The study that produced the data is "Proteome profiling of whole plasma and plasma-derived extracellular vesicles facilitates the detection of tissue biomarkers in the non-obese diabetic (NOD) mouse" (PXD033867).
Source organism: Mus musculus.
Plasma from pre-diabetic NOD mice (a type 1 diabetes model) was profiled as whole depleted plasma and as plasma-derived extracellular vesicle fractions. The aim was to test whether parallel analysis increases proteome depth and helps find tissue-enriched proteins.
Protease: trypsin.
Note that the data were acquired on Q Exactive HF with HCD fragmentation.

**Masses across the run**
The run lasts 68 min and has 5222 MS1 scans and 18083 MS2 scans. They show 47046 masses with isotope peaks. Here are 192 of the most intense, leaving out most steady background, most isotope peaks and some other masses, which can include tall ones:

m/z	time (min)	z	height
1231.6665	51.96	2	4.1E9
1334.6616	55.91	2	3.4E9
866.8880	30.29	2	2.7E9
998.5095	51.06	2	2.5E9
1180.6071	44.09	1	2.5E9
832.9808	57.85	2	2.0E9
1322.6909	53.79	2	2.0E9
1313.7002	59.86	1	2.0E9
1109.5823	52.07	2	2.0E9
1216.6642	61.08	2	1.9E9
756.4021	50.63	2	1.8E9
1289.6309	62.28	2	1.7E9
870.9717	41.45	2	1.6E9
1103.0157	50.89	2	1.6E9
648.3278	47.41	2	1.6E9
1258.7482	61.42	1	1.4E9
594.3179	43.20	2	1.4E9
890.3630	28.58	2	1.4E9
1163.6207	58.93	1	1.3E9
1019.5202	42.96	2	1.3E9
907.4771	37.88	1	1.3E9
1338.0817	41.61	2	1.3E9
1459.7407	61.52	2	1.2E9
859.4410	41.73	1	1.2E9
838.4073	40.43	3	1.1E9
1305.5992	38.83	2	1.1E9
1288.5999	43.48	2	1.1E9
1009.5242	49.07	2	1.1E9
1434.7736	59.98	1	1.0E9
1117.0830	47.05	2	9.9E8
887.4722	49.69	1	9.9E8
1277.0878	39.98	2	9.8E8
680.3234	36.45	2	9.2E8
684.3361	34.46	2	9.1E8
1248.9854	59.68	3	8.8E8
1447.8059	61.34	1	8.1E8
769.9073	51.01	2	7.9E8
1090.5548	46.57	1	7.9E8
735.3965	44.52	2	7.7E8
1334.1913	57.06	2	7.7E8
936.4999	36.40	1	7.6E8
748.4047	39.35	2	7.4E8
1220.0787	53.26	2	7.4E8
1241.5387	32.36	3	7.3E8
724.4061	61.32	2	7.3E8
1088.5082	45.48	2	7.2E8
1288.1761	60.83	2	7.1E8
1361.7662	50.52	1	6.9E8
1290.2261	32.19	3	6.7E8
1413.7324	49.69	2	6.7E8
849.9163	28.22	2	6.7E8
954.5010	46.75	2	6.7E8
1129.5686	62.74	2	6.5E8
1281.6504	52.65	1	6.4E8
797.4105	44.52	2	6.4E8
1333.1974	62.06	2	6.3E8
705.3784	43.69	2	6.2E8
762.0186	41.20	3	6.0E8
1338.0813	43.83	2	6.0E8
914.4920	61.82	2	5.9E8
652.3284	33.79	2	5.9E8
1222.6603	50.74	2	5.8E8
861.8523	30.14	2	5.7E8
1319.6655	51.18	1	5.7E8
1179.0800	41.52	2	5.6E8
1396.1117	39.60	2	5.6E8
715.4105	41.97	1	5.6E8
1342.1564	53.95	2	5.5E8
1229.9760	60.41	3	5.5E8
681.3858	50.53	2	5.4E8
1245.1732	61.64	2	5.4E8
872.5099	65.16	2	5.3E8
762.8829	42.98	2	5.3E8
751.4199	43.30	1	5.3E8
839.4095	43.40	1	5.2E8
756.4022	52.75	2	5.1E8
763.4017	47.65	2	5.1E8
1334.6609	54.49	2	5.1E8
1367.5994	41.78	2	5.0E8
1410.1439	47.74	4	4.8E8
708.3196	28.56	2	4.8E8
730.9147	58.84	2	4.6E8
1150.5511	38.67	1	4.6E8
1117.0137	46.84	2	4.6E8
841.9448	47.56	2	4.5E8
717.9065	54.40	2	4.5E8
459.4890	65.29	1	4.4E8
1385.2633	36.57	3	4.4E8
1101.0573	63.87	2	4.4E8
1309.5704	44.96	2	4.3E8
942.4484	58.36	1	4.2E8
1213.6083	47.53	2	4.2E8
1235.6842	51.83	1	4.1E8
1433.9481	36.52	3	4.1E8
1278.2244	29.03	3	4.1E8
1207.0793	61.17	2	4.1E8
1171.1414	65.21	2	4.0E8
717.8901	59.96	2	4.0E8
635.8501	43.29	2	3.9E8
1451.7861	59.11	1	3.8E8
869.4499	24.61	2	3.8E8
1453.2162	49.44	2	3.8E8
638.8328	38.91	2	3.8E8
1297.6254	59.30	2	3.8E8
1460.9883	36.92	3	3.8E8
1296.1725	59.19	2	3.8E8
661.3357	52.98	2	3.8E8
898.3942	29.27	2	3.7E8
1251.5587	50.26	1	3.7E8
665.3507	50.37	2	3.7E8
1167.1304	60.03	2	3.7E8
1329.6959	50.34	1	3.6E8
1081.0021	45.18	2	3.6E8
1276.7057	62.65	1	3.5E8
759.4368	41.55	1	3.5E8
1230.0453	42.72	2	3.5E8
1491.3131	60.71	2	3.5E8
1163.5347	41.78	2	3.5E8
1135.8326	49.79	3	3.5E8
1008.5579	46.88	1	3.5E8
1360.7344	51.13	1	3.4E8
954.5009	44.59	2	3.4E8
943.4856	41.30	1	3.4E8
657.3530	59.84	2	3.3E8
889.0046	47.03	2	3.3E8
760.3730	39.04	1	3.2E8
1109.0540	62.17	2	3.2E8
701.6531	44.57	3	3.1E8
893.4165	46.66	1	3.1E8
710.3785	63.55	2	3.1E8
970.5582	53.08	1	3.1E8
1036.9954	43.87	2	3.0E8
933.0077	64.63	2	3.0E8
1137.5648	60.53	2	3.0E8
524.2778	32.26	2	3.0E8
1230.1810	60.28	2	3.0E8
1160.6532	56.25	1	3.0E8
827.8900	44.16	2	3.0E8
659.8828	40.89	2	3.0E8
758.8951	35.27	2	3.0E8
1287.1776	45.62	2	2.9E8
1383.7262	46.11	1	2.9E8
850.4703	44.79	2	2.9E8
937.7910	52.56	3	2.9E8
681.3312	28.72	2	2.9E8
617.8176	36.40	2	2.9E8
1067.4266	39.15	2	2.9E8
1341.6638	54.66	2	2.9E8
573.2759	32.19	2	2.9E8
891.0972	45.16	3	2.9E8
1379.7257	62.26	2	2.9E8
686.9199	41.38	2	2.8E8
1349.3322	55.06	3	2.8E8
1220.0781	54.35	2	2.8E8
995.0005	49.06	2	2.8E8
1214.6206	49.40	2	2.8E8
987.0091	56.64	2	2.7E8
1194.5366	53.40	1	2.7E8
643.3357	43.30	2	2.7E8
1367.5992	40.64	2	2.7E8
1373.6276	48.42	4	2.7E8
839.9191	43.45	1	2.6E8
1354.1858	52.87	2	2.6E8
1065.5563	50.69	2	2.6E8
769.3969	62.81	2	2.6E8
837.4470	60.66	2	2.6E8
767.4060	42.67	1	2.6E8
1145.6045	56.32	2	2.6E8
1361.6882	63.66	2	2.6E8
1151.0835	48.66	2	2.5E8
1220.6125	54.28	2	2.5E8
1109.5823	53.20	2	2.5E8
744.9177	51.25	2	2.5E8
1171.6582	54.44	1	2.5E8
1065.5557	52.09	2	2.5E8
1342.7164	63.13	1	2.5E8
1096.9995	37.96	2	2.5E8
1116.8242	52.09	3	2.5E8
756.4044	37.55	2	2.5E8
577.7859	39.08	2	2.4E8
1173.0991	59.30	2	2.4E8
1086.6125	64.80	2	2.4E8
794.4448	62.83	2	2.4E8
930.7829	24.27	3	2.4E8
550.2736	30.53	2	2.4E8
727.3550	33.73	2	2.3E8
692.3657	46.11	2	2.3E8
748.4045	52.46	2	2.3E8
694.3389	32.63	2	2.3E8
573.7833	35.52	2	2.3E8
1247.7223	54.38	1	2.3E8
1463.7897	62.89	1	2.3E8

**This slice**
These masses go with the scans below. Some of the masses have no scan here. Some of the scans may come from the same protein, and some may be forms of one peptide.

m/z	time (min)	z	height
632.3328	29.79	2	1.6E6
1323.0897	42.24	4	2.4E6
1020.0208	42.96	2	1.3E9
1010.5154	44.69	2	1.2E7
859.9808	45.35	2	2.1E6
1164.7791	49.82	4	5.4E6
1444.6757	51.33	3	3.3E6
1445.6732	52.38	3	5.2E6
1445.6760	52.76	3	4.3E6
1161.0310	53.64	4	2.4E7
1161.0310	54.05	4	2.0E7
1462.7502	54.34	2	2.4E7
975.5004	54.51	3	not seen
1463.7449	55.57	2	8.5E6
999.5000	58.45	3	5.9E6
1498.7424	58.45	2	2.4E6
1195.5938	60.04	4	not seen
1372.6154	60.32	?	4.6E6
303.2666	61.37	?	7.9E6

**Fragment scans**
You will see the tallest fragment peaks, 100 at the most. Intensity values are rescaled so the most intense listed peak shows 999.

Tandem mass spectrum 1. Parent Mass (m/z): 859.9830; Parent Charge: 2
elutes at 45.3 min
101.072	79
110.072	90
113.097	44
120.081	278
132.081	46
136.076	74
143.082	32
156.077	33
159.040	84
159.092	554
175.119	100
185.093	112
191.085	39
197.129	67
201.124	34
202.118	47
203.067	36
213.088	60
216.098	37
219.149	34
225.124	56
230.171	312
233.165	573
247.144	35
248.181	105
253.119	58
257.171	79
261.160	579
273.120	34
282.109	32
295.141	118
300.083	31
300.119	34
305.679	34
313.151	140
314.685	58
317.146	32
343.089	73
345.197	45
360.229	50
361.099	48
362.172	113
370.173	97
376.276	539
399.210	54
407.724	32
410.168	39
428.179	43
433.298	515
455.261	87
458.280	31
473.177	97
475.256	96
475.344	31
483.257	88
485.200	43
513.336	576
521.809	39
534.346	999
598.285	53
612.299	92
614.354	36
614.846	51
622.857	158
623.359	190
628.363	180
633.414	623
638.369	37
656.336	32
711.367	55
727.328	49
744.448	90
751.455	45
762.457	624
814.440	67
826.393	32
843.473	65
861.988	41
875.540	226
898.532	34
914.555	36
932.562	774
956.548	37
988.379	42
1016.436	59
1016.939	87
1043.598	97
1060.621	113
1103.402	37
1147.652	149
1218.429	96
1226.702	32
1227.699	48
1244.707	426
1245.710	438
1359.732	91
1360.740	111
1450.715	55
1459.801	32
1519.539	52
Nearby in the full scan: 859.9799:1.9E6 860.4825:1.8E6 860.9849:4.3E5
Annotation: {"101.072": "imm(Q)", "120.081": "imm(F)", "185.093": "internal-PS", "201.124": "internal-VT", "213.088": "internal-DP", "216.098": "internal-SQ", "219.149": "internal-FV-CO", "230.171": "intact tag", "233.165": "a2+", "247.144": "internal-FV", "261.160": "b2+", "273.120": "internal-SQG", "282.109": "internal-DPS-H2O", "295.141": "internal-PSQ-H2O", "300.119": "internal-DPS", "313.151": "internal-PSQ", "360.229": "b3+", "362.172": "internal-FVD", "370.173": "internal-PSQG", "376.276": "y1+", "428.179": "internal-DPSQ", "433.298": "y2+", "475.256": "b4+", "483.257": "internal-PSQGL", "521.809": "y8-H2O++", "534.346": "y3+", "612.299": "internal-PSQGLE", "622.857": "y10++", "623.359": "y10++ 13C", "633.414": "y4+", "744.448": "y5-H2O+", "762.457": "y5+", "875.540": "y6+", "914.555": "y7-H2O+", "932.562": "y7+", "1043.598": "y8-NH3+", "1060.621": "y8+", "1147.652": "y9+", "1226.702": "y10-H2O+", "1227.699": "y10-H2O+ 13C", "1244.707": "y10+", "1245.710": "y10+ 13C", "1359.732": "y11+", "1360.740": "y11+ 13C"}
Rank 1: LFVDPSQGLEVTGK[+229.1629] 99%

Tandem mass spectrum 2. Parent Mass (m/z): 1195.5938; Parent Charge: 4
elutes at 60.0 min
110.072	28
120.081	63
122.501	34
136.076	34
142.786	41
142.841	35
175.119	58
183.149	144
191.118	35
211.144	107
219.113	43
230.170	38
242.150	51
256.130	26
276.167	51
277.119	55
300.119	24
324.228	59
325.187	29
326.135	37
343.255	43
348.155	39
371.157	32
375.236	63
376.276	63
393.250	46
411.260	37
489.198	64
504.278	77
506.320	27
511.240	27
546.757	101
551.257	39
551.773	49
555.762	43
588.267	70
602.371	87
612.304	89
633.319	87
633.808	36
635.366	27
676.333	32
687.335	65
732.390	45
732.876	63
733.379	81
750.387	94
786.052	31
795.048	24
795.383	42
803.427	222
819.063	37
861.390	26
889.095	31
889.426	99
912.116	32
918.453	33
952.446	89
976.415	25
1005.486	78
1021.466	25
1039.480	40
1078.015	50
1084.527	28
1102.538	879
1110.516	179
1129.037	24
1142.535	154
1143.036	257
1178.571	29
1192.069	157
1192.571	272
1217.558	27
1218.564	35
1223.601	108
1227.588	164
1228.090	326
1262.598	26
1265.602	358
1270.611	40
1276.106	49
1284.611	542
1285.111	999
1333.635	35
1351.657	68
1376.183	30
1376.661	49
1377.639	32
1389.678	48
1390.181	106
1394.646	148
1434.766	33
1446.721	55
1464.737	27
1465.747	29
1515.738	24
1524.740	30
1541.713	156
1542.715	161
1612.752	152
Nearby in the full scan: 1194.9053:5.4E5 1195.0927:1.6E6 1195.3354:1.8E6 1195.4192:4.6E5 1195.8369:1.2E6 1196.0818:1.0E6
Annotation: {"110.072": "imm(H)", "120.081": "imm(F)", "136.076": "imm(Y)", "175.119": "y1+", "183.149": "internal-PL-CO", "191.118": "internal-AF-CO", "211.144": "internal-PL", "219.113": "internal-AF", "230.170": "intact tag", "242.150": "internal-LQ", "276.167": "y2+", "277.119": "internal-FE", "300.119": "internal-PSD", "324.228": "internal-PLL", "325.187": "internal-NPL", "343.255": "b1+", "348.155": "internal-AFE", "371.157": "internal-PSDA", "375.236": "y3+", "411.260": "internal-PLLS", "504.278": "y4+", "506.320": "b2+", "551.773": "y10++", "633.319": "y5+", "635.366": "b3+", "732.390": "y6+", "750.387": "b4+", "803.427": "y7+", "918.453": "y8+", "952.446": "b6+", "1005.486": "y9+", "1021.466": "b7-H2O+", "1039.480": "b7+", "1078.015": "b16++", "1084.527": "y10-H2O+", "1102.538": "y10+", "1110.516": "b8+", "1142.535": "b17++", "1143.036": "b17++ 13C", "1192.069": "b18++", "1192.571": "b18++ 13C", "1223.601": "b9+", "1227.588": "b19++", "1228.090": "b19++ 13C", "1265.602": "y11+", "1276.106": "b20-NH3++", "1284.611": "b20++", "1285.111": "b20++ 13C", "1351.657": "b10+", "1389.678": "b22++", "1390.181": "b22++ 13C", "1394.646": "y12+", "1446.721": "b11-H2O+", "1464.737": "b11+", "1465.747": "b11+ 13C", "1524.740": "b25-NH3++", "1541.713": "y13+", "1542.715": "y13+ 13C", "1612.752": "y14+"}
Rank 1: [+229.1629]-IYEDSDSALQLQDFYHEVANPLLSSVAFEYPSDAVEEVTR selected as M+3 85% / something unlisted 15%

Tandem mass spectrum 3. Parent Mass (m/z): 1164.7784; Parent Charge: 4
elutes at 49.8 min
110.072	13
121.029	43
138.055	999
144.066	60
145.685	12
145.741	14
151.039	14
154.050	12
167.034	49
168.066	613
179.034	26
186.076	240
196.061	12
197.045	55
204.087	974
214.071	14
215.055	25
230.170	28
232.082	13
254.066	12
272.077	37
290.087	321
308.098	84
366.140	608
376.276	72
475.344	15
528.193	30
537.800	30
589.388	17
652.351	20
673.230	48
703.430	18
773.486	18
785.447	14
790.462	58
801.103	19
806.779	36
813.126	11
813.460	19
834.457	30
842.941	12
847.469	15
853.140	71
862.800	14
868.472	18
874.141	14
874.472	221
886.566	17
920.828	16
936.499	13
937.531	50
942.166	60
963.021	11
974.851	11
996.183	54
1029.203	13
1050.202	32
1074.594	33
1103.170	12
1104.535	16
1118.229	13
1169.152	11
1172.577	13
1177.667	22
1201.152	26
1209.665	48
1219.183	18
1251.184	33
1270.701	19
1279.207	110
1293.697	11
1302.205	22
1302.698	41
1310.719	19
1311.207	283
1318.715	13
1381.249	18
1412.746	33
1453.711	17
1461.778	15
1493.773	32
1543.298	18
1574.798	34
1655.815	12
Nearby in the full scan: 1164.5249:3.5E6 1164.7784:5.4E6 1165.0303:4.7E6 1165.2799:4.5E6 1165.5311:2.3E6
Annotation: {"110.072": "imm(H)", "138.055": "oxonium HexNAc fragment", "144.066": "oxonium HexNAc fragment", "168.066": "oxonium HexNAc-2H2O", "186.076": "oxonium HexNAc-H2O", "204.087": "oxonium HexNAc", "230.170": "intact tag", "290.087": "oxonium NeuGc-H2O", "308.098": "oxonium NeuGc", "366.140": "oxonium HexHexNAc", "376.276": "y1+", "475.344": "y2+", "528.193": "oxonium Hex2HexNAc", "537.800": "y7++", "589.388": "y3+", "652.351": "y9++", "703.430": "y4+", "773.486": "b5+", "790.462": "y5+", "806.779": "Y0+++", "874.472": "Y1+++", "886.566": "b6+", "937.531": "y6+", "942.166": "Y2+++", "996.183": "Y3+++", "1050.202": "Y4+++", "1074.594": "y7+", "1209.665": "Y0++", "1311.207": "Y1++", "1412.746": "Y2++", "1493.773": "Y3++", "1574.798": "Y4++", "1655.815": "Y5++"}
Rank 1: [+229.1629]-GLM[+15.9949]LLLN[+2236.7623]DTQHFSNNVK[+229.1629] selected as M+1 90%

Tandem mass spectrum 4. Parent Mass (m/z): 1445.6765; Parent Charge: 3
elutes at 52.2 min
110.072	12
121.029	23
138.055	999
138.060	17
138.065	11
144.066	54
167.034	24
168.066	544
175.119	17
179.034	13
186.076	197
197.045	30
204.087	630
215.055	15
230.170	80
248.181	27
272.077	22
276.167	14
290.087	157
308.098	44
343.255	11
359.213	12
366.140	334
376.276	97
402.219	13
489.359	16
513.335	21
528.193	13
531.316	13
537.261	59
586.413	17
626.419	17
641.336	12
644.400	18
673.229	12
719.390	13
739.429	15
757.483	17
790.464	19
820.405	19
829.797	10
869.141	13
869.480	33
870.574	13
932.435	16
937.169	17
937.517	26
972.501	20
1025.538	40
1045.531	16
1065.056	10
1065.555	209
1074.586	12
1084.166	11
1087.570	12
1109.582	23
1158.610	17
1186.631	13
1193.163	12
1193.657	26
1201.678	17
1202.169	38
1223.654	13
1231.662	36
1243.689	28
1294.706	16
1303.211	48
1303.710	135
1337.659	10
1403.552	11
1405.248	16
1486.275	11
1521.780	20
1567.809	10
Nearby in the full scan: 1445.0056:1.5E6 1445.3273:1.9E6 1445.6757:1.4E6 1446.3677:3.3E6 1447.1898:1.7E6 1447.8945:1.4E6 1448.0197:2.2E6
Annotation: {"110.072": "imm(H)", "138.055": "oxonium HexNAc fragment", "144.066": "oxonium HexNAc fragment", "168.066": "oxonium HexNAc-2H2O", "186.076": "oxonium HexNAc-H2O", "204.087": "oxonium HexNAc", "230.170": "intact tag", "366.140": "oxonium HexHexNAc", "376.276": "y1+", "528.193": "oxonium Hex2HexNAc", "531.316": "b3+", "644.400": "b4+", "757.483": "b5+", "790.464": "y5+", "869.141": "Y1+++", "869.480": "Y1+++ 13C", "870.574": "b6+", "1074.586": "y7+", "1201.678": "Y0++", "1303.211": "Y1++", "1303.710": "y9+"}
Rank 1: [+229.1629]-GLMLLLNDTQHFSNNVK[+229.1629], glycosylated (about 1931 Da of glycan, composition uncertain), taking the precursor as the M+2 isotope peak 90%

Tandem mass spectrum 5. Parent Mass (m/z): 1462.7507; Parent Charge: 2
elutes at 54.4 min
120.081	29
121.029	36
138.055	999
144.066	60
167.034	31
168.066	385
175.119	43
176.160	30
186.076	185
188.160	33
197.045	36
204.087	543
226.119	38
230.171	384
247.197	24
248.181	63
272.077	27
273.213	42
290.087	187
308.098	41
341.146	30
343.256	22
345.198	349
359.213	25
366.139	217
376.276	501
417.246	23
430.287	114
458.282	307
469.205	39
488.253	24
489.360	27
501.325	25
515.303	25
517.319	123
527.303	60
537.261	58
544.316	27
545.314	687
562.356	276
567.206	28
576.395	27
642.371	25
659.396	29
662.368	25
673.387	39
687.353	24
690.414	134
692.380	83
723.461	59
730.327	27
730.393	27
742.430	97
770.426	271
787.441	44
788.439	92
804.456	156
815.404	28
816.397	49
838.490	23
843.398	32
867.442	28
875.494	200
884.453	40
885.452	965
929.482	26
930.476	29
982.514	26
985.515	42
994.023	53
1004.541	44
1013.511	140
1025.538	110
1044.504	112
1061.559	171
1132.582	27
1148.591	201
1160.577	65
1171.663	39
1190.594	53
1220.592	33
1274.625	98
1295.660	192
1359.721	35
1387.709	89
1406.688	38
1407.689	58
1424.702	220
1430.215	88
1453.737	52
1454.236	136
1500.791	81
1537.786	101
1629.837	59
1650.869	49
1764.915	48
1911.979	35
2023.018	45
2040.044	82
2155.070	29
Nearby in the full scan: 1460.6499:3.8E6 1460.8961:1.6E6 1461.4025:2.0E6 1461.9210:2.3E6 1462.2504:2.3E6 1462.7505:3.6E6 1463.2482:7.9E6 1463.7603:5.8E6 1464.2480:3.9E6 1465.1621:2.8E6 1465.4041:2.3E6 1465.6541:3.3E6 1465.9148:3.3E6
Annotation: {"120.081": "imm(F)", "226.119": "internal-PQ", "230.171": "intact tag", "341.146": "internal-PQD", "345.198": "b1+", "376.276": "y1+", "430.287": "a2+", "458.282": "b2+", "469.205": "internal-PQDQ", "517.319": "a3+", "527.303": "b3-H2O+", "545.314": "b3+", "562.356": "y2+", "642.371": "b4+", "673.387": "y3-NH3+", "690.414": "y3+", "742.430": "a5+", "770.426": "b5+", "804.456": "y4+", "867.442": "b6-H2O+", "875.494": "y5+", "885.452": "b6+", "985.515": "a7+", "1004.541": "y6+", "1013.511": "b7+", "1061.559": "y7+", "1132.582": "a8+", "1148.591": "y8+", "1160.577": "b8+", "1190.594": "y18++", "1274.625": "b9+", "1295.660": "y9+", "1359.721": "a10+", "1387.709": "b10+", "1406.688": "y10-H2O+", "1407.689": "y10-H2O+ 13C", "1424.702": "y10+", "1453.737": "parent-H2O++", "1454.236": "parent-NH3++", "1500.791": "b11+", "1537.786": "y11+", "1629.837": "b12+", "1650.869": "y12+", "1764.915": "y13+", "1911.979": "y14+", "2023.018": "y15-NH3+", "2040.044": "y15+", "2155.070": "y16+"}
Rank 1: [+229.1629]-DLSPQDQFNLIEFSGEANQWK[+229.1629] 99%

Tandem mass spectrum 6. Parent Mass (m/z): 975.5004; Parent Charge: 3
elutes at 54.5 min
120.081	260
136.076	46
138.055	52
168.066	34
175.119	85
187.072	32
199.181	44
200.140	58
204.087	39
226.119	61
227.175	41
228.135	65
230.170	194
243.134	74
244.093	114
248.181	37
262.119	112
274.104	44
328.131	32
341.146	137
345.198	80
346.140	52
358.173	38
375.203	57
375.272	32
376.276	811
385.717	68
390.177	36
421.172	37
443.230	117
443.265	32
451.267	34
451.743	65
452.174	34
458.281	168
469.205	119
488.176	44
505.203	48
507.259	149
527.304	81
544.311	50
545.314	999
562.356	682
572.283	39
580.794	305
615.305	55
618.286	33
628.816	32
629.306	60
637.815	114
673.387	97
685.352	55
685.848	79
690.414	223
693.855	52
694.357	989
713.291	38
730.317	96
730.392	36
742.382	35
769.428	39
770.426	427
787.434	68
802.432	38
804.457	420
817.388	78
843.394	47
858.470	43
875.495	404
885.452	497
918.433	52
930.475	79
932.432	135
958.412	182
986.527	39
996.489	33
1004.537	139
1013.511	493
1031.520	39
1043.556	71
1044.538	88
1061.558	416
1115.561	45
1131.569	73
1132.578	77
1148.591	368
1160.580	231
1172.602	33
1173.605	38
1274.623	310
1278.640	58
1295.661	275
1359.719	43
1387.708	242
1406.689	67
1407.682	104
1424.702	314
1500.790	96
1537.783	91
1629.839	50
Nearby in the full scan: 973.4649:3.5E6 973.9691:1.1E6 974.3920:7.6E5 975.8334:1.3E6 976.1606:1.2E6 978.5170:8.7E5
The same neutral mass as scan 5, in a different charge state and at about the same time. Shared peaks include that scan's y4+, y5+, y6+, y7+, y8+, y9+, y10+ and y11+.
Annotation: {"120.081": "imm(F)", "187.072": "internal-GE", "199.181": "internal-LI-CO", "200.140": "internal-NL-CO", "226.119": "internal-PQ", "227.175": "internal-LI", "228.135": "internal-NL", "230.170": "intact tag", "243.134": "internal-IE", "244.093": "internal-QD", "262.119": "internal-FN", "274.104": "internal-SGE", "341.146": "internal-PQD", "345.198": "b1+", "375.203": "internal-FNL", "376.276": "y1+", "390.177": "internal-QFN", "421.172": "internal-EFSG", "458.281": "b2+", "469.205": "internal-PQDQ", "505.203": "internal-DQFN", "527.304": "b3-H2O+", "545.314": "b3+", "562.356": "y2+", "673.387": "y3-NH3+", "690.414": "y3+", "730.317": "internal-PQDQFN", "770.426": "b5+", "787.434": "y4-NH3+", "804.457": "y4+", "858.470": "y5-NH3+", "875.495": "y5+", "885.452": "b6+", "986.527": "y6-H2O+", "996.489": "b7-NH3+", "1004.537": "y6+", "1013.511": "b7+", "1043.556": "y7-H2O+", "1044.538": "y7-NH3+", "1061.558": "y7+", "1131.569": "y8-NH3+", "1132.578": "a8+", "1148.591": "y8+", "1160.580": "b8+", "1274.623": "b9+", "1278.640": "y9-NH3+", "1295.661": "y9+", "1359.719": "a10+", "1387.708": "b10+", "1406.689": "y10-H2O+", "1407.682": "y10-NH3+", "1424.702": "y10+", "1500.790": "b11+", "1537.783": "y11+", "1629.839": "b12+"}
Rank 1: [+229.1629]-DLSPQDQFNLIEFSGEANQWK[+229.1629] 99%

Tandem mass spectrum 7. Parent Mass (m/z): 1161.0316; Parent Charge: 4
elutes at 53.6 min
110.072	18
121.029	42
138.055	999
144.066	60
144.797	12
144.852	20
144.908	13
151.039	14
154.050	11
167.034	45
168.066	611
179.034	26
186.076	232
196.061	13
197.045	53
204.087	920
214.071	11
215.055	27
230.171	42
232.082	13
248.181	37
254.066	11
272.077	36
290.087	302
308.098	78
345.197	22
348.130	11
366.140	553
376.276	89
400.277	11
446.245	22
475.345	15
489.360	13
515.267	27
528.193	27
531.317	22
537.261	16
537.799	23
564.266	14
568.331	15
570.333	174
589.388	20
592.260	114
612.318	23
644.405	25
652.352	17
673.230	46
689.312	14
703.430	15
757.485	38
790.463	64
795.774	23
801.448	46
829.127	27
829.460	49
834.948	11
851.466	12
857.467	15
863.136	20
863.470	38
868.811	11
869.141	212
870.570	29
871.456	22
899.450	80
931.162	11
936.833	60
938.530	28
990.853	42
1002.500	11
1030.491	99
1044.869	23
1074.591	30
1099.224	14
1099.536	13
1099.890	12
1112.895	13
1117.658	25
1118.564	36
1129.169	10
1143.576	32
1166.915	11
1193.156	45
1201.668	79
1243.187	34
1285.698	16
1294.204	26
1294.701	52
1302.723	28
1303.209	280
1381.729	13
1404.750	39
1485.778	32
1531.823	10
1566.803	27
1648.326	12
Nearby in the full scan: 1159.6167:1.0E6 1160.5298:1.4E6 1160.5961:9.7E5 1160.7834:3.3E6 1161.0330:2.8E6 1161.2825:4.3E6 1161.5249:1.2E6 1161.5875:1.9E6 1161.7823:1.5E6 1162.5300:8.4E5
Annotation: {"110.072": "imm(H)", "138.055": "oxonium HexNAc fragment", "144.066": "oxonium HexNAc fragment", "168.066": "oxonium HexNAc-2H2O", "186.076": "oxonium HexNAc-H2O", "204.087": "oxonium HexNAc", "230.171": "intact tag", "290.087": "oxonium NeuGc-H2O", "308.098": "oxonium NeuGc", "366.140": "oxonium HexHexNAc", "376.276": "y1+", "400.277": "b2+", "475.345": "y2+", "528.193": "oxonium Hex2HexNAc", "531.317": "b3+", "537.799": "y7++", "589.388": "y3+", "644.405": "b4+", "652.352": "y9++", "703.430": "y4+", "757.485": "b5+", "790.463": "y5+", "801.448": "Y0+++", "869.141": "Y1+++", "870.570": "b6+", "871.456": "y13-NH3++", "936.833": "Y2+++", "990.853": "Y3+++", "1044.869": "Y4+++", "1074.591": "y7+", "1201.668": "Y0++", "1285.698": "y9-H2O+", "1303.209": "Y1++", "1404.750": "Y2++", "1485.778": "Y3++", "1566.803": "Y4++"}
Rank 1: [+229.1629]-GLMLLLN[+2236.7623]DTQHFSNNVK[+229.1629] selected as M+2 90%

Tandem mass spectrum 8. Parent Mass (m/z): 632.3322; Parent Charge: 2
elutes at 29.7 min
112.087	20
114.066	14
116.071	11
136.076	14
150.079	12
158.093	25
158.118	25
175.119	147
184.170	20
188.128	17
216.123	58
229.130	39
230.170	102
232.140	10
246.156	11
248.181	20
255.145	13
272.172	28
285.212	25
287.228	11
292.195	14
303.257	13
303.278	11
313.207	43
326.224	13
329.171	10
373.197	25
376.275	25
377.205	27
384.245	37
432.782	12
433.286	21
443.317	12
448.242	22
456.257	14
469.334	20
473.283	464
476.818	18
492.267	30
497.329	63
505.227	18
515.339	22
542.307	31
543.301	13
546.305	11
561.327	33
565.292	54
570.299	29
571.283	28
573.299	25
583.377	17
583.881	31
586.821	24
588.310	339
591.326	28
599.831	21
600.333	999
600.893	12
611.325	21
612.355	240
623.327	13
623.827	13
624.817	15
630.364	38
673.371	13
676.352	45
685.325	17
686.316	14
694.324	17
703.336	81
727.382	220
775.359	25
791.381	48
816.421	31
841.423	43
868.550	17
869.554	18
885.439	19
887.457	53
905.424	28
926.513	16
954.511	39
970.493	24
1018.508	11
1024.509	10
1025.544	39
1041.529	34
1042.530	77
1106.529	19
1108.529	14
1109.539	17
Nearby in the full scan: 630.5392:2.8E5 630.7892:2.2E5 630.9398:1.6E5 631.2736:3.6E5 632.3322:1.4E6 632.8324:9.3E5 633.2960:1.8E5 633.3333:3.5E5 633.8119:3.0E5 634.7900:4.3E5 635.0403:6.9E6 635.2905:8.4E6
Annotation: {"112.087": "imm(R-NH3)", "158.093": "y1-NH3+", "175.119": "y1+", "229.130": "y2-NH3+", "230.170": "intact tag", "246.156": "y2+", "377.205": "b1+", "384.245": "b2-CH4SO+", "448.242": "b2+", "456.257": "y5-NH3+", "473.283": "y5+", "497.329": "b3-CH4SO+", "561.327": "b3+", "571.283": "y6-NH3+", "588.310": "y6+", "600.333": "parent-CH4SO++", "612.355": "b4-CH4SO+", "623.327": "parent-H2O++", "623.827": "parent-H2O++ 13C", "676.352": "b4+", "685.325": "y7-H2O+", "686.316": "y7-NH3+", "703.336": "y7+", "727.382": "b5-CH4SO+", "791.381": "b5+", "816.421": "y8+", "841.423": "b7-CH4SO+", "887.457": "y9+", "905.424": "b7+", "954.511": "b8-CH4SO+", "1018.508": "b8+", "1025.544": "b9-CH4SO+"}
Rank 1: [+229.1629]-M[+15.9949]ALDN[+0.9840]GGLAR 99%

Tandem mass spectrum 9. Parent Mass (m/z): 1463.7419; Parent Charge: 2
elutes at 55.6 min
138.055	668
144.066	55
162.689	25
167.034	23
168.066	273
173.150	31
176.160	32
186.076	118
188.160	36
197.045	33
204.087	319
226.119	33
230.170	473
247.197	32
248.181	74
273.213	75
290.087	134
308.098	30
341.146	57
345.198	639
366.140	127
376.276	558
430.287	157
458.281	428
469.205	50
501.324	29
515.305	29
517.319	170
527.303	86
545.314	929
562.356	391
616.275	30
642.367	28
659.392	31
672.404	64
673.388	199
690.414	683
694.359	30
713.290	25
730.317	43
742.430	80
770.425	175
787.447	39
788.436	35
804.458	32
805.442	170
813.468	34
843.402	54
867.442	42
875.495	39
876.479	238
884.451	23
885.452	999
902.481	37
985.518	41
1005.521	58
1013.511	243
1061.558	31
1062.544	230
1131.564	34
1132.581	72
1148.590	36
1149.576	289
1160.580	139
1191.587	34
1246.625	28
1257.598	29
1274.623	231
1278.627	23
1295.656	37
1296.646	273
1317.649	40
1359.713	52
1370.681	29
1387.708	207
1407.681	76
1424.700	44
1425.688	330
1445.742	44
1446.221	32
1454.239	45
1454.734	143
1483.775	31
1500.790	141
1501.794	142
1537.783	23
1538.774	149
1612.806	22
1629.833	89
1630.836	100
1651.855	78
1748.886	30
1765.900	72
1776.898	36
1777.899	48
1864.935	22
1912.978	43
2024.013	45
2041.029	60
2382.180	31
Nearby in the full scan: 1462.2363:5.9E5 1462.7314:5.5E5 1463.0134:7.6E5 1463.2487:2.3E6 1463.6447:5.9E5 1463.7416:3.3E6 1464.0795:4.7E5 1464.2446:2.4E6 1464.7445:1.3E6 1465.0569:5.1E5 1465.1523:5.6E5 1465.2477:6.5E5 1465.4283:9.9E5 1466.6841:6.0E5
Annotation: {"226.119": "internal-PQ", "230.170": "intact tag", "341.146": "internal-PQD", "345.198": "b1+", "376.276": "y1+", "430.287": "a2+", "458.281": "b2+", "469.205": "internal-PQDQ", "517.319": "a3+", "527.303": "b3-H2O+", "545.314": "b3+", "562.356": "y2+", "616.275": "internal-PQDQF", "642.367": "b4+", "672.404": "y3-H2O+", "673.388": "y3-NH3+", "690.414": "y3+", "730.317": "internal-PQDQFN", "742.430": "a5+", "770.425": "b5+", "805.442": "y4+", "867.442": "b6-H2O+", "876.479": "y5+", "885.452": "b6+", "985.518": "a7+", "1005.521": "y6+", "1013.511": "b7+", "1062.544": "y7+", "1131.564": "y8-H2O+", "1132.581": "a8+", "1149.576": "y8+", "1160.580": "b8+", "1246.625": "a9+", "1257.598": "b9-NH3+", "1274.623": "b9+", "1278.627": "y9-H2O+", "1296.646": "y9+", "1359.713": "a10+", "1370.681": "b10-NH3+", "1387.708": "b10+", "1407.681": "y10-H2O+", "1425.688": "y10+", "1454.239": "parent-H2O++", "1454.734": "parent-NH3++", "1483.775": "b11-NH3+", "1500.790": "b11+", "1501.794": "b11+ 13C", "1538.774": "y11+", "1612.806": "b12-NH3+", "1629.833": "b12+", "1630.836": "b12+ 13C", "1651.855": "y12+", "1748.886": "y13-NH3+", "1765.900": "y13+", "1776.898": "b13+", "1777.899": "b13+ 13C", "1912.978": "y14+", "2024.013": "y15-NH3+", "2041.029": "y15+"}
Rank 1: [+229.1629]-DLSPQDQFNLIEFSGEAN[+0.9840]QWK[+229.1629] selected as M+1 90%

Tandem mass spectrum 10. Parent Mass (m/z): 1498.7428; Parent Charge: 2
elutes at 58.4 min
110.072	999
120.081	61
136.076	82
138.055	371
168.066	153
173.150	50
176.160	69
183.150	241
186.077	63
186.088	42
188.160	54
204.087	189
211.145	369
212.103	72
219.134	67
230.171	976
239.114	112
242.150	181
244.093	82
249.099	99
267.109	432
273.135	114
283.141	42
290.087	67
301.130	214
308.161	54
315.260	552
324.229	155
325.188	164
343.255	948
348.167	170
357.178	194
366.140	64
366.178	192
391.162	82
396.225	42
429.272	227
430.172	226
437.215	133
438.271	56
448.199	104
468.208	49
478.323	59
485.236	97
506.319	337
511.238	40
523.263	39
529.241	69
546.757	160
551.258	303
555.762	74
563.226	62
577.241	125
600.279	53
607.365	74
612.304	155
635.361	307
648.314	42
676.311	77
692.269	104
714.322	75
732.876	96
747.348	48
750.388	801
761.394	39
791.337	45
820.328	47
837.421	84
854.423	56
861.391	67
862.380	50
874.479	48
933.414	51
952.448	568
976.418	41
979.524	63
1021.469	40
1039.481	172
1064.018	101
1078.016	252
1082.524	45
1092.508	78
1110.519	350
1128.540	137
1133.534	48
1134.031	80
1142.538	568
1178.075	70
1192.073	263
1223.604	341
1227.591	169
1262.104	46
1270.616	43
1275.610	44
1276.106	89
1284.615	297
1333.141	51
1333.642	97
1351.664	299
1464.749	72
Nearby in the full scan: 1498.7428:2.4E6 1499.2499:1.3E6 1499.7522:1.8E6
Annotation: {"110.072": "imm(H)", "120.081": "imm(F)", "136.076": "imm(Y)", "183.150": "internal-PL-CO", "186.088": "internal-AN", "211.145": "internal-PL", "212.103": "internal-NP", "219.134": "y2+", "230.171": "intact tag", "239.114": "internal-HE-CO", "242.150": "internal-LQ", "244.093": "internal-QD", "249.099": "internal-HE-H2O", "267.109": "internal-HE", "273.135": "internal-YH-CO", "283.141": "internal-ANP", "301.130": "internal-YH", "315.260": "a1+", "324.229": "internal-PLL", "325.188": "internal-NPL", "343.255": "b1+", "348.167": "internal-HEV-H2O", "357.178": "internal-LQD", "366.178": "internal-HEV", "391.162": "internal-QDF", "396.225": "internal-ANPL", "429.272": "y4+", "430.172": "internal-YHE", "437.215": "internal-HEVA", "438.271": "internal-NPLL", "448.199": "internal-FYH", "478.323": "a2+", "485.236": "internal-QLQD", "506.319": "b2+", "529.241": "internal-YHEV", "563.226": "internal-DFYH", "577.241": "internal-FYHE", "607.365": "a3+", "635.361": "b3+", "750.388": "b4+", "837.421": "b5+", "952.448": "b6+", "979.524": "y9+", "1021.469": "b7-H2O+", "1039.481": "b7+", "1078.016": "b16++", "1082.524": "a8+", "1092.508": "b8-H2O+", "1110.519": "b8+", "1133.534": "b17-H2O++", "1134.031": "b17-NH3++", "1142.538": "b17++", "1192.073": "b18++", "1223.604": "b9+", "1227.591": "b19++", "1275.610": "b20-H2O++", "1276.106": "b20-NH3++", "1284.615": "b20++", "1333.141": "b21++", "1333.642": "b10-H2O+", "1351.664": "b10+", "1464.749": "b11+"}
Rank 1: [+229.1629]-IYEDSDSALQLQDFYHEVANPLLS 99%

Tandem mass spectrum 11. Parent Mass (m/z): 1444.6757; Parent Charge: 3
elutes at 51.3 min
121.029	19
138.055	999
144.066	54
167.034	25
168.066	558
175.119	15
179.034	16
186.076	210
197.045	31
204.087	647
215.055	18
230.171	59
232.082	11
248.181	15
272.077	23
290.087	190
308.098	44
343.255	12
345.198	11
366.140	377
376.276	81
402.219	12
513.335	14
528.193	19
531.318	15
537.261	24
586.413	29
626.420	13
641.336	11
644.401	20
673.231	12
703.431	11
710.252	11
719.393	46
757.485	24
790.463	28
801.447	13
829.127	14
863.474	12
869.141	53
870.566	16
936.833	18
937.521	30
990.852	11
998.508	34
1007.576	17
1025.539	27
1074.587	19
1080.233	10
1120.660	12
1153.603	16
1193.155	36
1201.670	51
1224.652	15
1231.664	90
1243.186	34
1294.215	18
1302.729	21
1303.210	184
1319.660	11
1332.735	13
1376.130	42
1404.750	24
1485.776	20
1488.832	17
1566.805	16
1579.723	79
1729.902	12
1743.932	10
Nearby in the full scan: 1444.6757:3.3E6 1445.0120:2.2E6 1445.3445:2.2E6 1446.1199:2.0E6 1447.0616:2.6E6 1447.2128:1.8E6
Annotation: {"138.055": "oxonium HexNAc fragment", "144.066": "oxonium HexNAc fragment", "168.066": "oxonium HexNAc-2H2O", "186.076": "oxonium HexNAc-H2O", "204.087": "oxonium HexNAc", "230.171": "intact tag", "290.087": "oxonium NeuGc-H2O", "308.098": "oxonium NeuGc", "366.140": "oxonium HexHexNAc", "376.276": "y1+", "528.193": "oxonium Hex2HexNAc", "531.318": "b3+", "644.401": "b4+", "703.431": "y4+", "757.485": "b5+", "790.463": "y5+", "801.447": "Y0+++", "869.141": "Y1+++", "870.566": "b6+", "936.833": "Y2+++", "990.852": "Y3+++", "1074.587": "y7+", "1201.670": "Y0++", "1303.210": "Y1++", "1404.750": "Y2++", "1485.776": "Y3++", "1566.805": "Y4++"}
Rank 1: [+229.1629]-GLMLLLN[+1929.6719]DTQHFSNNVK[+229.1629] 90%

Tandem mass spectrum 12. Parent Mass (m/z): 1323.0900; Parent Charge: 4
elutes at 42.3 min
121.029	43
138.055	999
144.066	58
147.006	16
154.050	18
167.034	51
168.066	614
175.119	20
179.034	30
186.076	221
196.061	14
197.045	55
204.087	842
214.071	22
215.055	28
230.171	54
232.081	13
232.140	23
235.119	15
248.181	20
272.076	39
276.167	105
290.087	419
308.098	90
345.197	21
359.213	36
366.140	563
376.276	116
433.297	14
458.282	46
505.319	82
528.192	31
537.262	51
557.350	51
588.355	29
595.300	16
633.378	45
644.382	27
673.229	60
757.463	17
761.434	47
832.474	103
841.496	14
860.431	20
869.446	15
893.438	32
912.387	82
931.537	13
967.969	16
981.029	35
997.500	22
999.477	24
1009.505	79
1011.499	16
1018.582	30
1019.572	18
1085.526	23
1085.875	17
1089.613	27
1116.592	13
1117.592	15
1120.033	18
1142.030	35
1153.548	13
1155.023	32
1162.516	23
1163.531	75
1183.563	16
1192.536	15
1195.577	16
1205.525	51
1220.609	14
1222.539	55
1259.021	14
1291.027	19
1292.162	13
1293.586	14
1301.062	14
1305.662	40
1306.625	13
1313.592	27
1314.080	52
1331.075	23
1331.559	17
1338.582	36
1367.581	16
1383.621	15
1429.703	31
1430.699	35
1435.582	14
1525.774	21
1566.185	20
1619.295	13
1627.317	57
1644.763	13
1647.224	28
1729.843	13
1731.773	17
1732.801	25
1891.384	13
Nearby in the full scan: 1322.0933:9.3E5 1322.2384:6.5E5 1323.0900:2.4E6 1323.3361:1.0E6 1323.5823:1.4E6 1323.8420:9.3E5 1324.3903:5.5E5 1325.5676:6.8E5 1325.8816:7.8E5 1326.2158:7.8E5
Annotation: {"138.055": "oxonium HexNAc fragment", "144.066": "oxonium HexNAc fragment", "168.066": "oxonium HexNAc-2H2O", "186.076": "oxonium HexNAc-H2O", "204.087": "oxonium HexNAc", "230.171": "intact tag", "290.087": "oxonium NeuGc-H2O", "308.098": "oxonium NeuGc", "366.140": "oxonium HexHexNAc", "376.276": "y1+", "505.319": "y2+", "528.192": "oxonium Hex2HexNAc", "633.378": "y3+", "761.434": "y4+", "832.474": "y5+", "869.446": "b6+", "931.537": "y6+", "1018.582": "y7+", "1089.613": "y8+", "1525.774": "Y0++", "1627.317": "Y1++"}
Rank 1: [+229.1629]-VSGQMHMQN[+2236.7623]ITFQTEASVAQQEK[+229.1629] selected as M+2 90%

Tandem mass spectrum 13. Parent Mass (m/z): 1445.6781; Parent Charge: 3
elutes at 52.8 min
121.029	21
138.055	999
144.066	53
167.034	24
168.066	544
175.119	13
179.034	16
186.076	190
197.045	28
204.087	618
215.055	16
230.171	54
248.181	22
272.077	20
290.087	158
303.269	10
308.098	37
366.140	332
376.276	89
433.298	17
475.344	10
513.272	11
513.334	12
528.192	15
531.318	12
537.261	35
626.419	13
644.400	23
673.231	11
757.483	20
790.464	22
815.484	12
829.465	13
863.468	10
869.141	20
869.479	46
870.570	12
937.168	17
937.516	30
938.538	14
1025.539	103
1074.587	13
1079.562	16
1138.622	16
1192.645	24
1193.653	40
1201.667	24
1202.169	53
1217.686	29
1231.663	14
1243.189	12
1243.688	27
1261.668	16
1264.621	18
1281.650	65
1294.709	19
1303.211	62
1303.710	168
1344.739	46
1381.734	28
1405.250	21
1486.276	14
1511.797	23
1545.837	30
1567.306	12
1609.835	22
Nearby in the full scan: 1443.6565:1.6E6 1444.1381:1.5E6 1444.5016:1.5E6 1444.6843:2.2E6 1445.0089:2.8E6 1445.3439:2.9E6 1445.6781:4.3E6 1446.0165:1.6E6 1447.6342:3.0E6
Annotation: {"138.055": "oxonium HexNAc fragment", "144.066": "oxonium HexNAc fragment", "168.066": "oxonium HexNAc-2H2O", "186.076": "oxonium HexNAc-H2O", "204.087": "oxonium HexNAc", "230.171": "intact tag", "366.140": "oxonium HexHexNAc", "376.276": "y1+", "475.344": "y2+", "528.192": "oxonium Hex2HexNAc", "531.318": "b3+", "644.400": "b4+", "757.483": "b5+", "790.464": "y5+", "869.141": "Y1+++", "869.479": "Y1+++ 13C", "870.570": "b6+", "1074.587": "y7+", "1201.667": "Y0++", "1202.169": "Y0++ 13C", "1303.211": "Y1++", "1303.710": "y9+"}
Rank 1: [+229.1629]-GLMLLLNDTQHFSNNVK[+229.1629] carrying about 1931 Da of N-glycan of unsettled composition, taking the precursor as the M+2 isotope peak 90%

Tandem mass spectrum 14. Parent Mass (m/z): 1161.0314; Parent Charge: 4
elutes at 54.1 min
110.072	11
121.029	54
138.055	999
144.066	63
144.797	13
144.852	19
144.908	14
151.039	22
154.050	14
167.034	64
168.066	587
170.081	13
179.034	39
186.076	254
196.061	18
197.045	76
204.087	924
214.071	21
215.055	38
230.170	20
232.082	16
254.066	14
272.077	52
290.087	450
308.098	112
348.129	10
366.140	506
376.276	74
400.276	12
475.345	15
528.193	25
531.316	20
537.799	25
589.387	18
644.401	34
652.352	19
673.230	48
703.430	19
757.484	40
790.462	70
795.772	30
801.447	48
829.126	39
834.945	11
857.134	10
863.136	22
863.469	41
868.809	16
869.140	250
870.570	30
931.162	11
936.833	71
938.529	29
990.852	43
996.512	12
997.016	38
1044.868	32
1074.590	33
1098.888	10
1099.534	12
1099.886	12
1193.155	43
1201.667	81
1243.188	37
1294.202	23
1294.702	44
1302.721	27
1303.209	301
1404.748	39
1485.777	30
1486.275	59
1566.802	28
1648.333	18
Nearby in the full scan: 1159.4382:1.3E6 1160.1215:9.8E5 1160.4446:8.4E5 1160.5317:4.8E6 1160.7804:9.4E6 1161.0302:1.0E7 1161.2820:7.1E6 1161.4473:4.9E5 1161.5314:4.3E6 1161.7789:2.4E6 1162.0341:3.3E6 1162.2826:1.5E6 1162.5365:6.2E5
Annotation: {"110.072": "imm(H)", "138.055": "oxonium HexNAc fragment", "144.066": "oxonium HexNAc fragment", "168.066": "oxonium HexNAc-2H2O", "186.076": "oxonium HexNAc-H2O", "204.087": "oxonium HexNAc", "230.170": "intact tag", "290.087": "oxonium NeuGc-H2O", "308.098": "oxonium NeuGc", "366.140": "oxonium HexHexNAc", "376.276": "y1+", "400.276": "b2+", "475.345": "y2+", "528.193": "oxonium Hex2HexNAc", "531.316": "b3+", "537.799": "y7++", "589.387": "y3+", "644.401": "b4+", "652.352": "y9++", "703.430": "y4+", "757.484": "b5+", "790.462": "y5+", "801.447": "Y0+++", "869.140": "Y1+++", "870.570": "b6+", "936.833": "Y2+++", "990.852": "Y3+++", "1044.868": "Y4+++", "1074.590": "y7+", "1098.888": "Y5+++", "1201.667": "Y0++", "1303.209": "Y1++", "1404.748": "Y2++", "1485.777": "Y3++", "1486.275": "Y3++ 13C", "1566.802": "Y4++"}
Rank 1: [+229.1629]-GLMLLLN[+2236.7623]DTQHFSNNVK[+229.1629] selected as M+2 90%

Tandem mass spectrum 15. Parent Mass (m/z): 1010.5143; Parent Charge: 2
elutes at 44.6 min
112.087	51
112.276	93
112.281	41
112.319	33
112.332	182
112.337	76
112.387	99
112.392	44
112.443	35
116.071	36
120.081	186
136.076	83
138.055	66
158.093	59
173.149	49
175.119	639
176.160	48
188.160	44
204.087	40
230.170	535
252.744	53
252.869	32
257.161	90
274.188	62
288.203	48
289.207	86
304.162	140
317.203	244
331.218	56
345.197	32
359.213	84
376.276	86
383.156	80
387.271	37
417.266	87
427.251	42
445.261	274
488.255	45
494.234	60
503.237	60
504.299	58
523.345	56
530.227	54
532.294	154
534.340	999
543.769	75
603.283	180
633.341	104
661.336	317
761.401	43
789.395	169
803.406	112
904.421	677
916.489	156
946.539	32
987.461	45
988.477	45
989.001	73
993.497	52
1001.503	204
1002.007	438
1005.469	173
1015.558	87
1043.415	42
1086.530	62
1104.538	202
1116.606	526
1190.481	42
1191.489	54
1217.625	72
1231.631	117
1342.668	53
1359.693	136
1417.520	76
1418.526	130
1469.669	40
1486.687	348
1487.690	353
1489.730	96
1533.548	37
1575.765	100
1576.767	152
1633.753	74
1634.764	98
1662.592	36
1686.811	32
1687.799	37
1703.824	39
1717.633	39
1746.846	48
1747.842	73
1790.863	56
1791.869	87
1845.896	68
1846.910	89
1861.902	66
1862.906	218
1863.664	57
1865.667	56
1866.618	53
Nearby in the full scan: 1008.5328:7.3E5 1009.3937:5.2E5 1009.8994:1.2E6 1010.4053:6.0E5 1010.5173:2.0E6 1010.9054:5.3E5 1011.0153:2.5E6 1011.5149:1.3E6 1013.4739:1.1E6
Annotation: {"112.087": "imm(R-NH3)", "120.081": "imm(F)", "158.093": "y1-NH3+", "175.119": "y1+", "230.170": "intact tag", "257.161": "y2-NH3+", "274.188": "y2+", "289.207": "a1+", "317.203": "b1+", "383.156": "internal-LN[-17.0265]GD", "387.271": "y3+", "417.266": "a2+", "427.251": "b2-H2O+", "445.261": "b2+", "504.299": "a3+", "532.294": "b3+", "534.340": "y4+", "633.341": "a4+", "661.336": "b4+", "761.401": "a5+", "789.395": "b5+", "803.406": "y7+", "904.421": "b6+", "916.489": "y8+", "987.461": "b7-H2O+", "1001.503": "parent-H2O++", "1002.007": "parent-NH3++", "1005.469": "b7+", "1015.558": "y9+", "1086.530": "b8-H2O+", "1104.538": "b8+", "1116.606": "y10+", "1217.625": "b9+", "1231.631": "y11+", "1342.668": "y12-NH3+", "1359.693": "y12+", "1469.669": "b12-NH3+", "1486.687": "b12+", "1487.690": "b12+ 13C", "1575.765": "y14+", "1576.767": "y14+ 13C", "1633.753": "b13+", "1634.764": "b13+ 13C", "1686.811": "y15-NH3+", "1703.824": "y15+", "1746.846": "b14+", "1747.842": "b14+ 13C", "1845.896": "b15+", "1846.910": "b15+ 13C"}
Rank 1: [+229.1629]-SQSEQDTVLN[-17.0265]GDFIVR 70% / something unlisted 30%

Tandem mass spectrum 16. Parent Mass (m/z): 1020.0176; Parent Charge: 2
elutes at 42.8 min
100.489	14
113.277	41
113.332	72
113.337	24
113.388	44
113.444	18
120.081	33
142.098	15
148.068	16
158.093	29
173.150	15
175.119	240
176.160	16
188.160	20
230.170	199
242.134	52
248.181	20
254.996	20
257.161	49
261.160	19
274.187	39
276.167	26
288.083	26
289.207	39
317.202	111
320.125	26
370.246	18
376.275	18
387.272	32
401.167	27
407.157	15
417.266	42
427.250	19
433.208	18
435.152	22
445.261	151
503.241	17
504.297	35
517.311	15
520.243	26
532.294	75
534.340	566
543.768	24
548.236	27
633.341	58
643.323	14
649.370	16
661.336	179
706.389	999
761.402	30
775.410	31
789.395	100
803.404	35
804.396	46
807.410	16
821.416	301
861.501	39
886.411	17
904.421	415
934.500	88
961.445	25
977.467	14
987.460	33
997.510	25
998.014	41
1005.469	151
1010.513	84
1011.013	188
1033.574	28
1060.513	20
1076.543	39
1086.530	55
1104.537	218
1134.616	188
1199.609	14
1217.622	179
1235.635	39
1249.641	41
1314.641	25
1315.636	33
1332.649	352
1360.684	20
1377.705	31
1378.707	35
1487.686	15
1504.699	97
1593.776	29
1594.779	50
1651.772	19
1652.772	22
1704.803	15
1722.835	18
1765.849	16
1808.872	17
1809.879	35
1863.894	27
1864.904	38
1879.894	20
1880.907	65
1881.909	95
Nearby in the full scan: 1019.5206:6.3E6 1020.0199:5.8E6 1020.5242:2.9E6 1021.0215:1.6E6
Annotation: {"120.081": "imm(F)", "158.093": "y1-NH3+", "175.119": "y1+", "230.170": "intact tag", "257.161": "y2-NH3+", "261.160": "internal-FI", "274.187": "y2+", "288.083": "internal-N[+0.9840]GD", "289.207": "a1+", "317.202": "b1+", "320.125": "internal-GDF", "370.246": "y3-NH3+", "387.272": "y3+", "401.167": "internal-LN[+0.9840]GD", "417.266": "a2+", "427.250": "b2-H2O+", "433.208": "internal-GDFI", "435.152": "internal-N[+0.9840]GDF", "445.261": "b2+", "504.297": "a3+", "517.311": "y4-NH3+", "532.294": "b3+", "534.340": "y4+", "633.341": "a4+", "643.323": "b4-H2O+", "649.370": "y5+", "661.336": "b4+", "706.389": "y6+", "761.402": "a5+", "789.395": "b5+", "803.404": "y7-H2O+", "804.396": "y7-NH3+", "821.416": "y7+", "886.411": "b6-H2O+", "904.421": "b6+", "934.500": "y8+", "987.460": "b7-H2O+", "1005.469": "b7+", "1010.513": "parent-H2O++", "1011.013": "parent-NH3++", "1033.574": "y9+", "1076.543": "a8+", "1086.530": "b8-H2O+", "1104.537": "b8+", "1134.616": "y10+", "1199.609": "b9-H2O+", "1217.622": "b9+", "1249.641": "y11+", "1314.641": "b10-H2O+", "1315.636": "b10-H2O+ 13C", "1332.649": "b10+", "1360.684": "y12-NH3+", "1377.705": "y12+", "1378.707": "y12+ 13C", "1504.699": "b12+", "1593.776": "y14+", "1594.779": "y14+ 13C", "1651.772": "b13+", "1652.772": "b13+ 13C", "1704.803": "y15-NH3+"}
Rank 1: [+229.1629]-SQSEQDTVLN[+0.9840]GDFIVR selected as M+1 90%

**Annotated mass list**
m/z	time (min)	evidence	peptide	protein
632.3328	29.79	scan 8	[+229.1629]-M[+15.9949]ALDN[+0.9840]GGLAR	Itih4
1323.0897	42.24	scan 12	[+229.1629]-VSGQMHMQN[+2236.7623]ITFQTEASVAQQEK[+229.1629] selected as M+2	Itih4
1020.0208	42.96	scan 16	[+229.1629]-SQSEQDTVLN[+0.9840]GDFIVR selected as M+1	Itih4
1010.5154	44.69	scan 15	[+229.1629]-SQSEQDTVLN[-17.0265]GDFIVR (uncertain)	Itih4, if the peptide is right
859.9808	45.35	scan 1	LFVDPSQGLEVTGK[+229.1629]	Itih4
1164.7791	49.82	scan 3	[+229.1629]-GLM[+15.9949]LLLN[+2236.7623]DTQHFSNNVK[+229.1629] selected as M+1	Itih4
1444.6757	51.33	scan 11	[+229.1629]-GLMLLLN[+1929.6719]DTQHFSNNVK[+229.1629]	Itih4
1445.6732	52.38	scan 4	[+229.1629]-GLMLLLNDTQHFSNNVK[+229.1629] carrying about 1931 Da of N-glycan of unsettled composition, taking the precursor as the M+2 isotope peak	Itih4
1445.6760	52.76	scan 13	[+229.1629]-GLMLLLNDTQHFSNNVK[+229.1629] plus an N-glycan near 1931 Da; its composition is open, taking the precursor as the M+2 isotope peak	Itih4
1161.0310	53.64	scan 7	[+229.1629]-GLMLLLN[+2236.7623]DTQHFSNNVK[+229.1629] selected as M+2	Itih4
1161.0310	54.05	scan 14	[+229.1629]-GLMLLLN[+2236.7623]DTQHFSNNVK[+229.1629] selected as M+2	Itih4
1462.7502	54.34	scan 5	[+229.1629]-DLSPQDQFNLIEFSGEANQWK[+229.1629]	Itih4
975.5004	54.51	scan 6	[+229.1629]-DLSPQDQFNLIEFSGEANQWK[+229.1629]	Itih4
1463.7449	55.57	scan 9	[+229.1629]-DLSPQDQFNLIEFSGEAN[+0.9840]QWK[+229.1629] selected as M+1	Itih4
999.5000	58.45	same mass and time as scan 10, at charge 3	[+229.1629]-IYEDSDSALQLQDFYHEVANPLLS	Itih4
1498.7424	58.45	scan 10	[+229.1629]-IYEDSDSALQLQDFYHEVANPLLS	Itih4
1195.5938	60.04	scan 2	[+229.1629]-IYEDSDSALQLQDFYHEVANPLLSSVAFEYPSDAVEEVTR selected as M+3	Itih4
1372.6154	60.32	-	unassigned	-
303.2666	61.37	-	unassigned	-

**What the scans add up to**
- Scans 1, 2, 3, 4, 5, 6, 7, 8, 9, 10, 11, 12, 13, 14 and 16: 8 peptides of Inter alpha-trypsin inhibitor, heavy chain 4 (Itih4, A6X935). These scans cover residues 225-240, 303-323, 429-438, 440-479, 509-531, 773-786 and 868-884 of its 942 residues. Scan 15 may belong here too.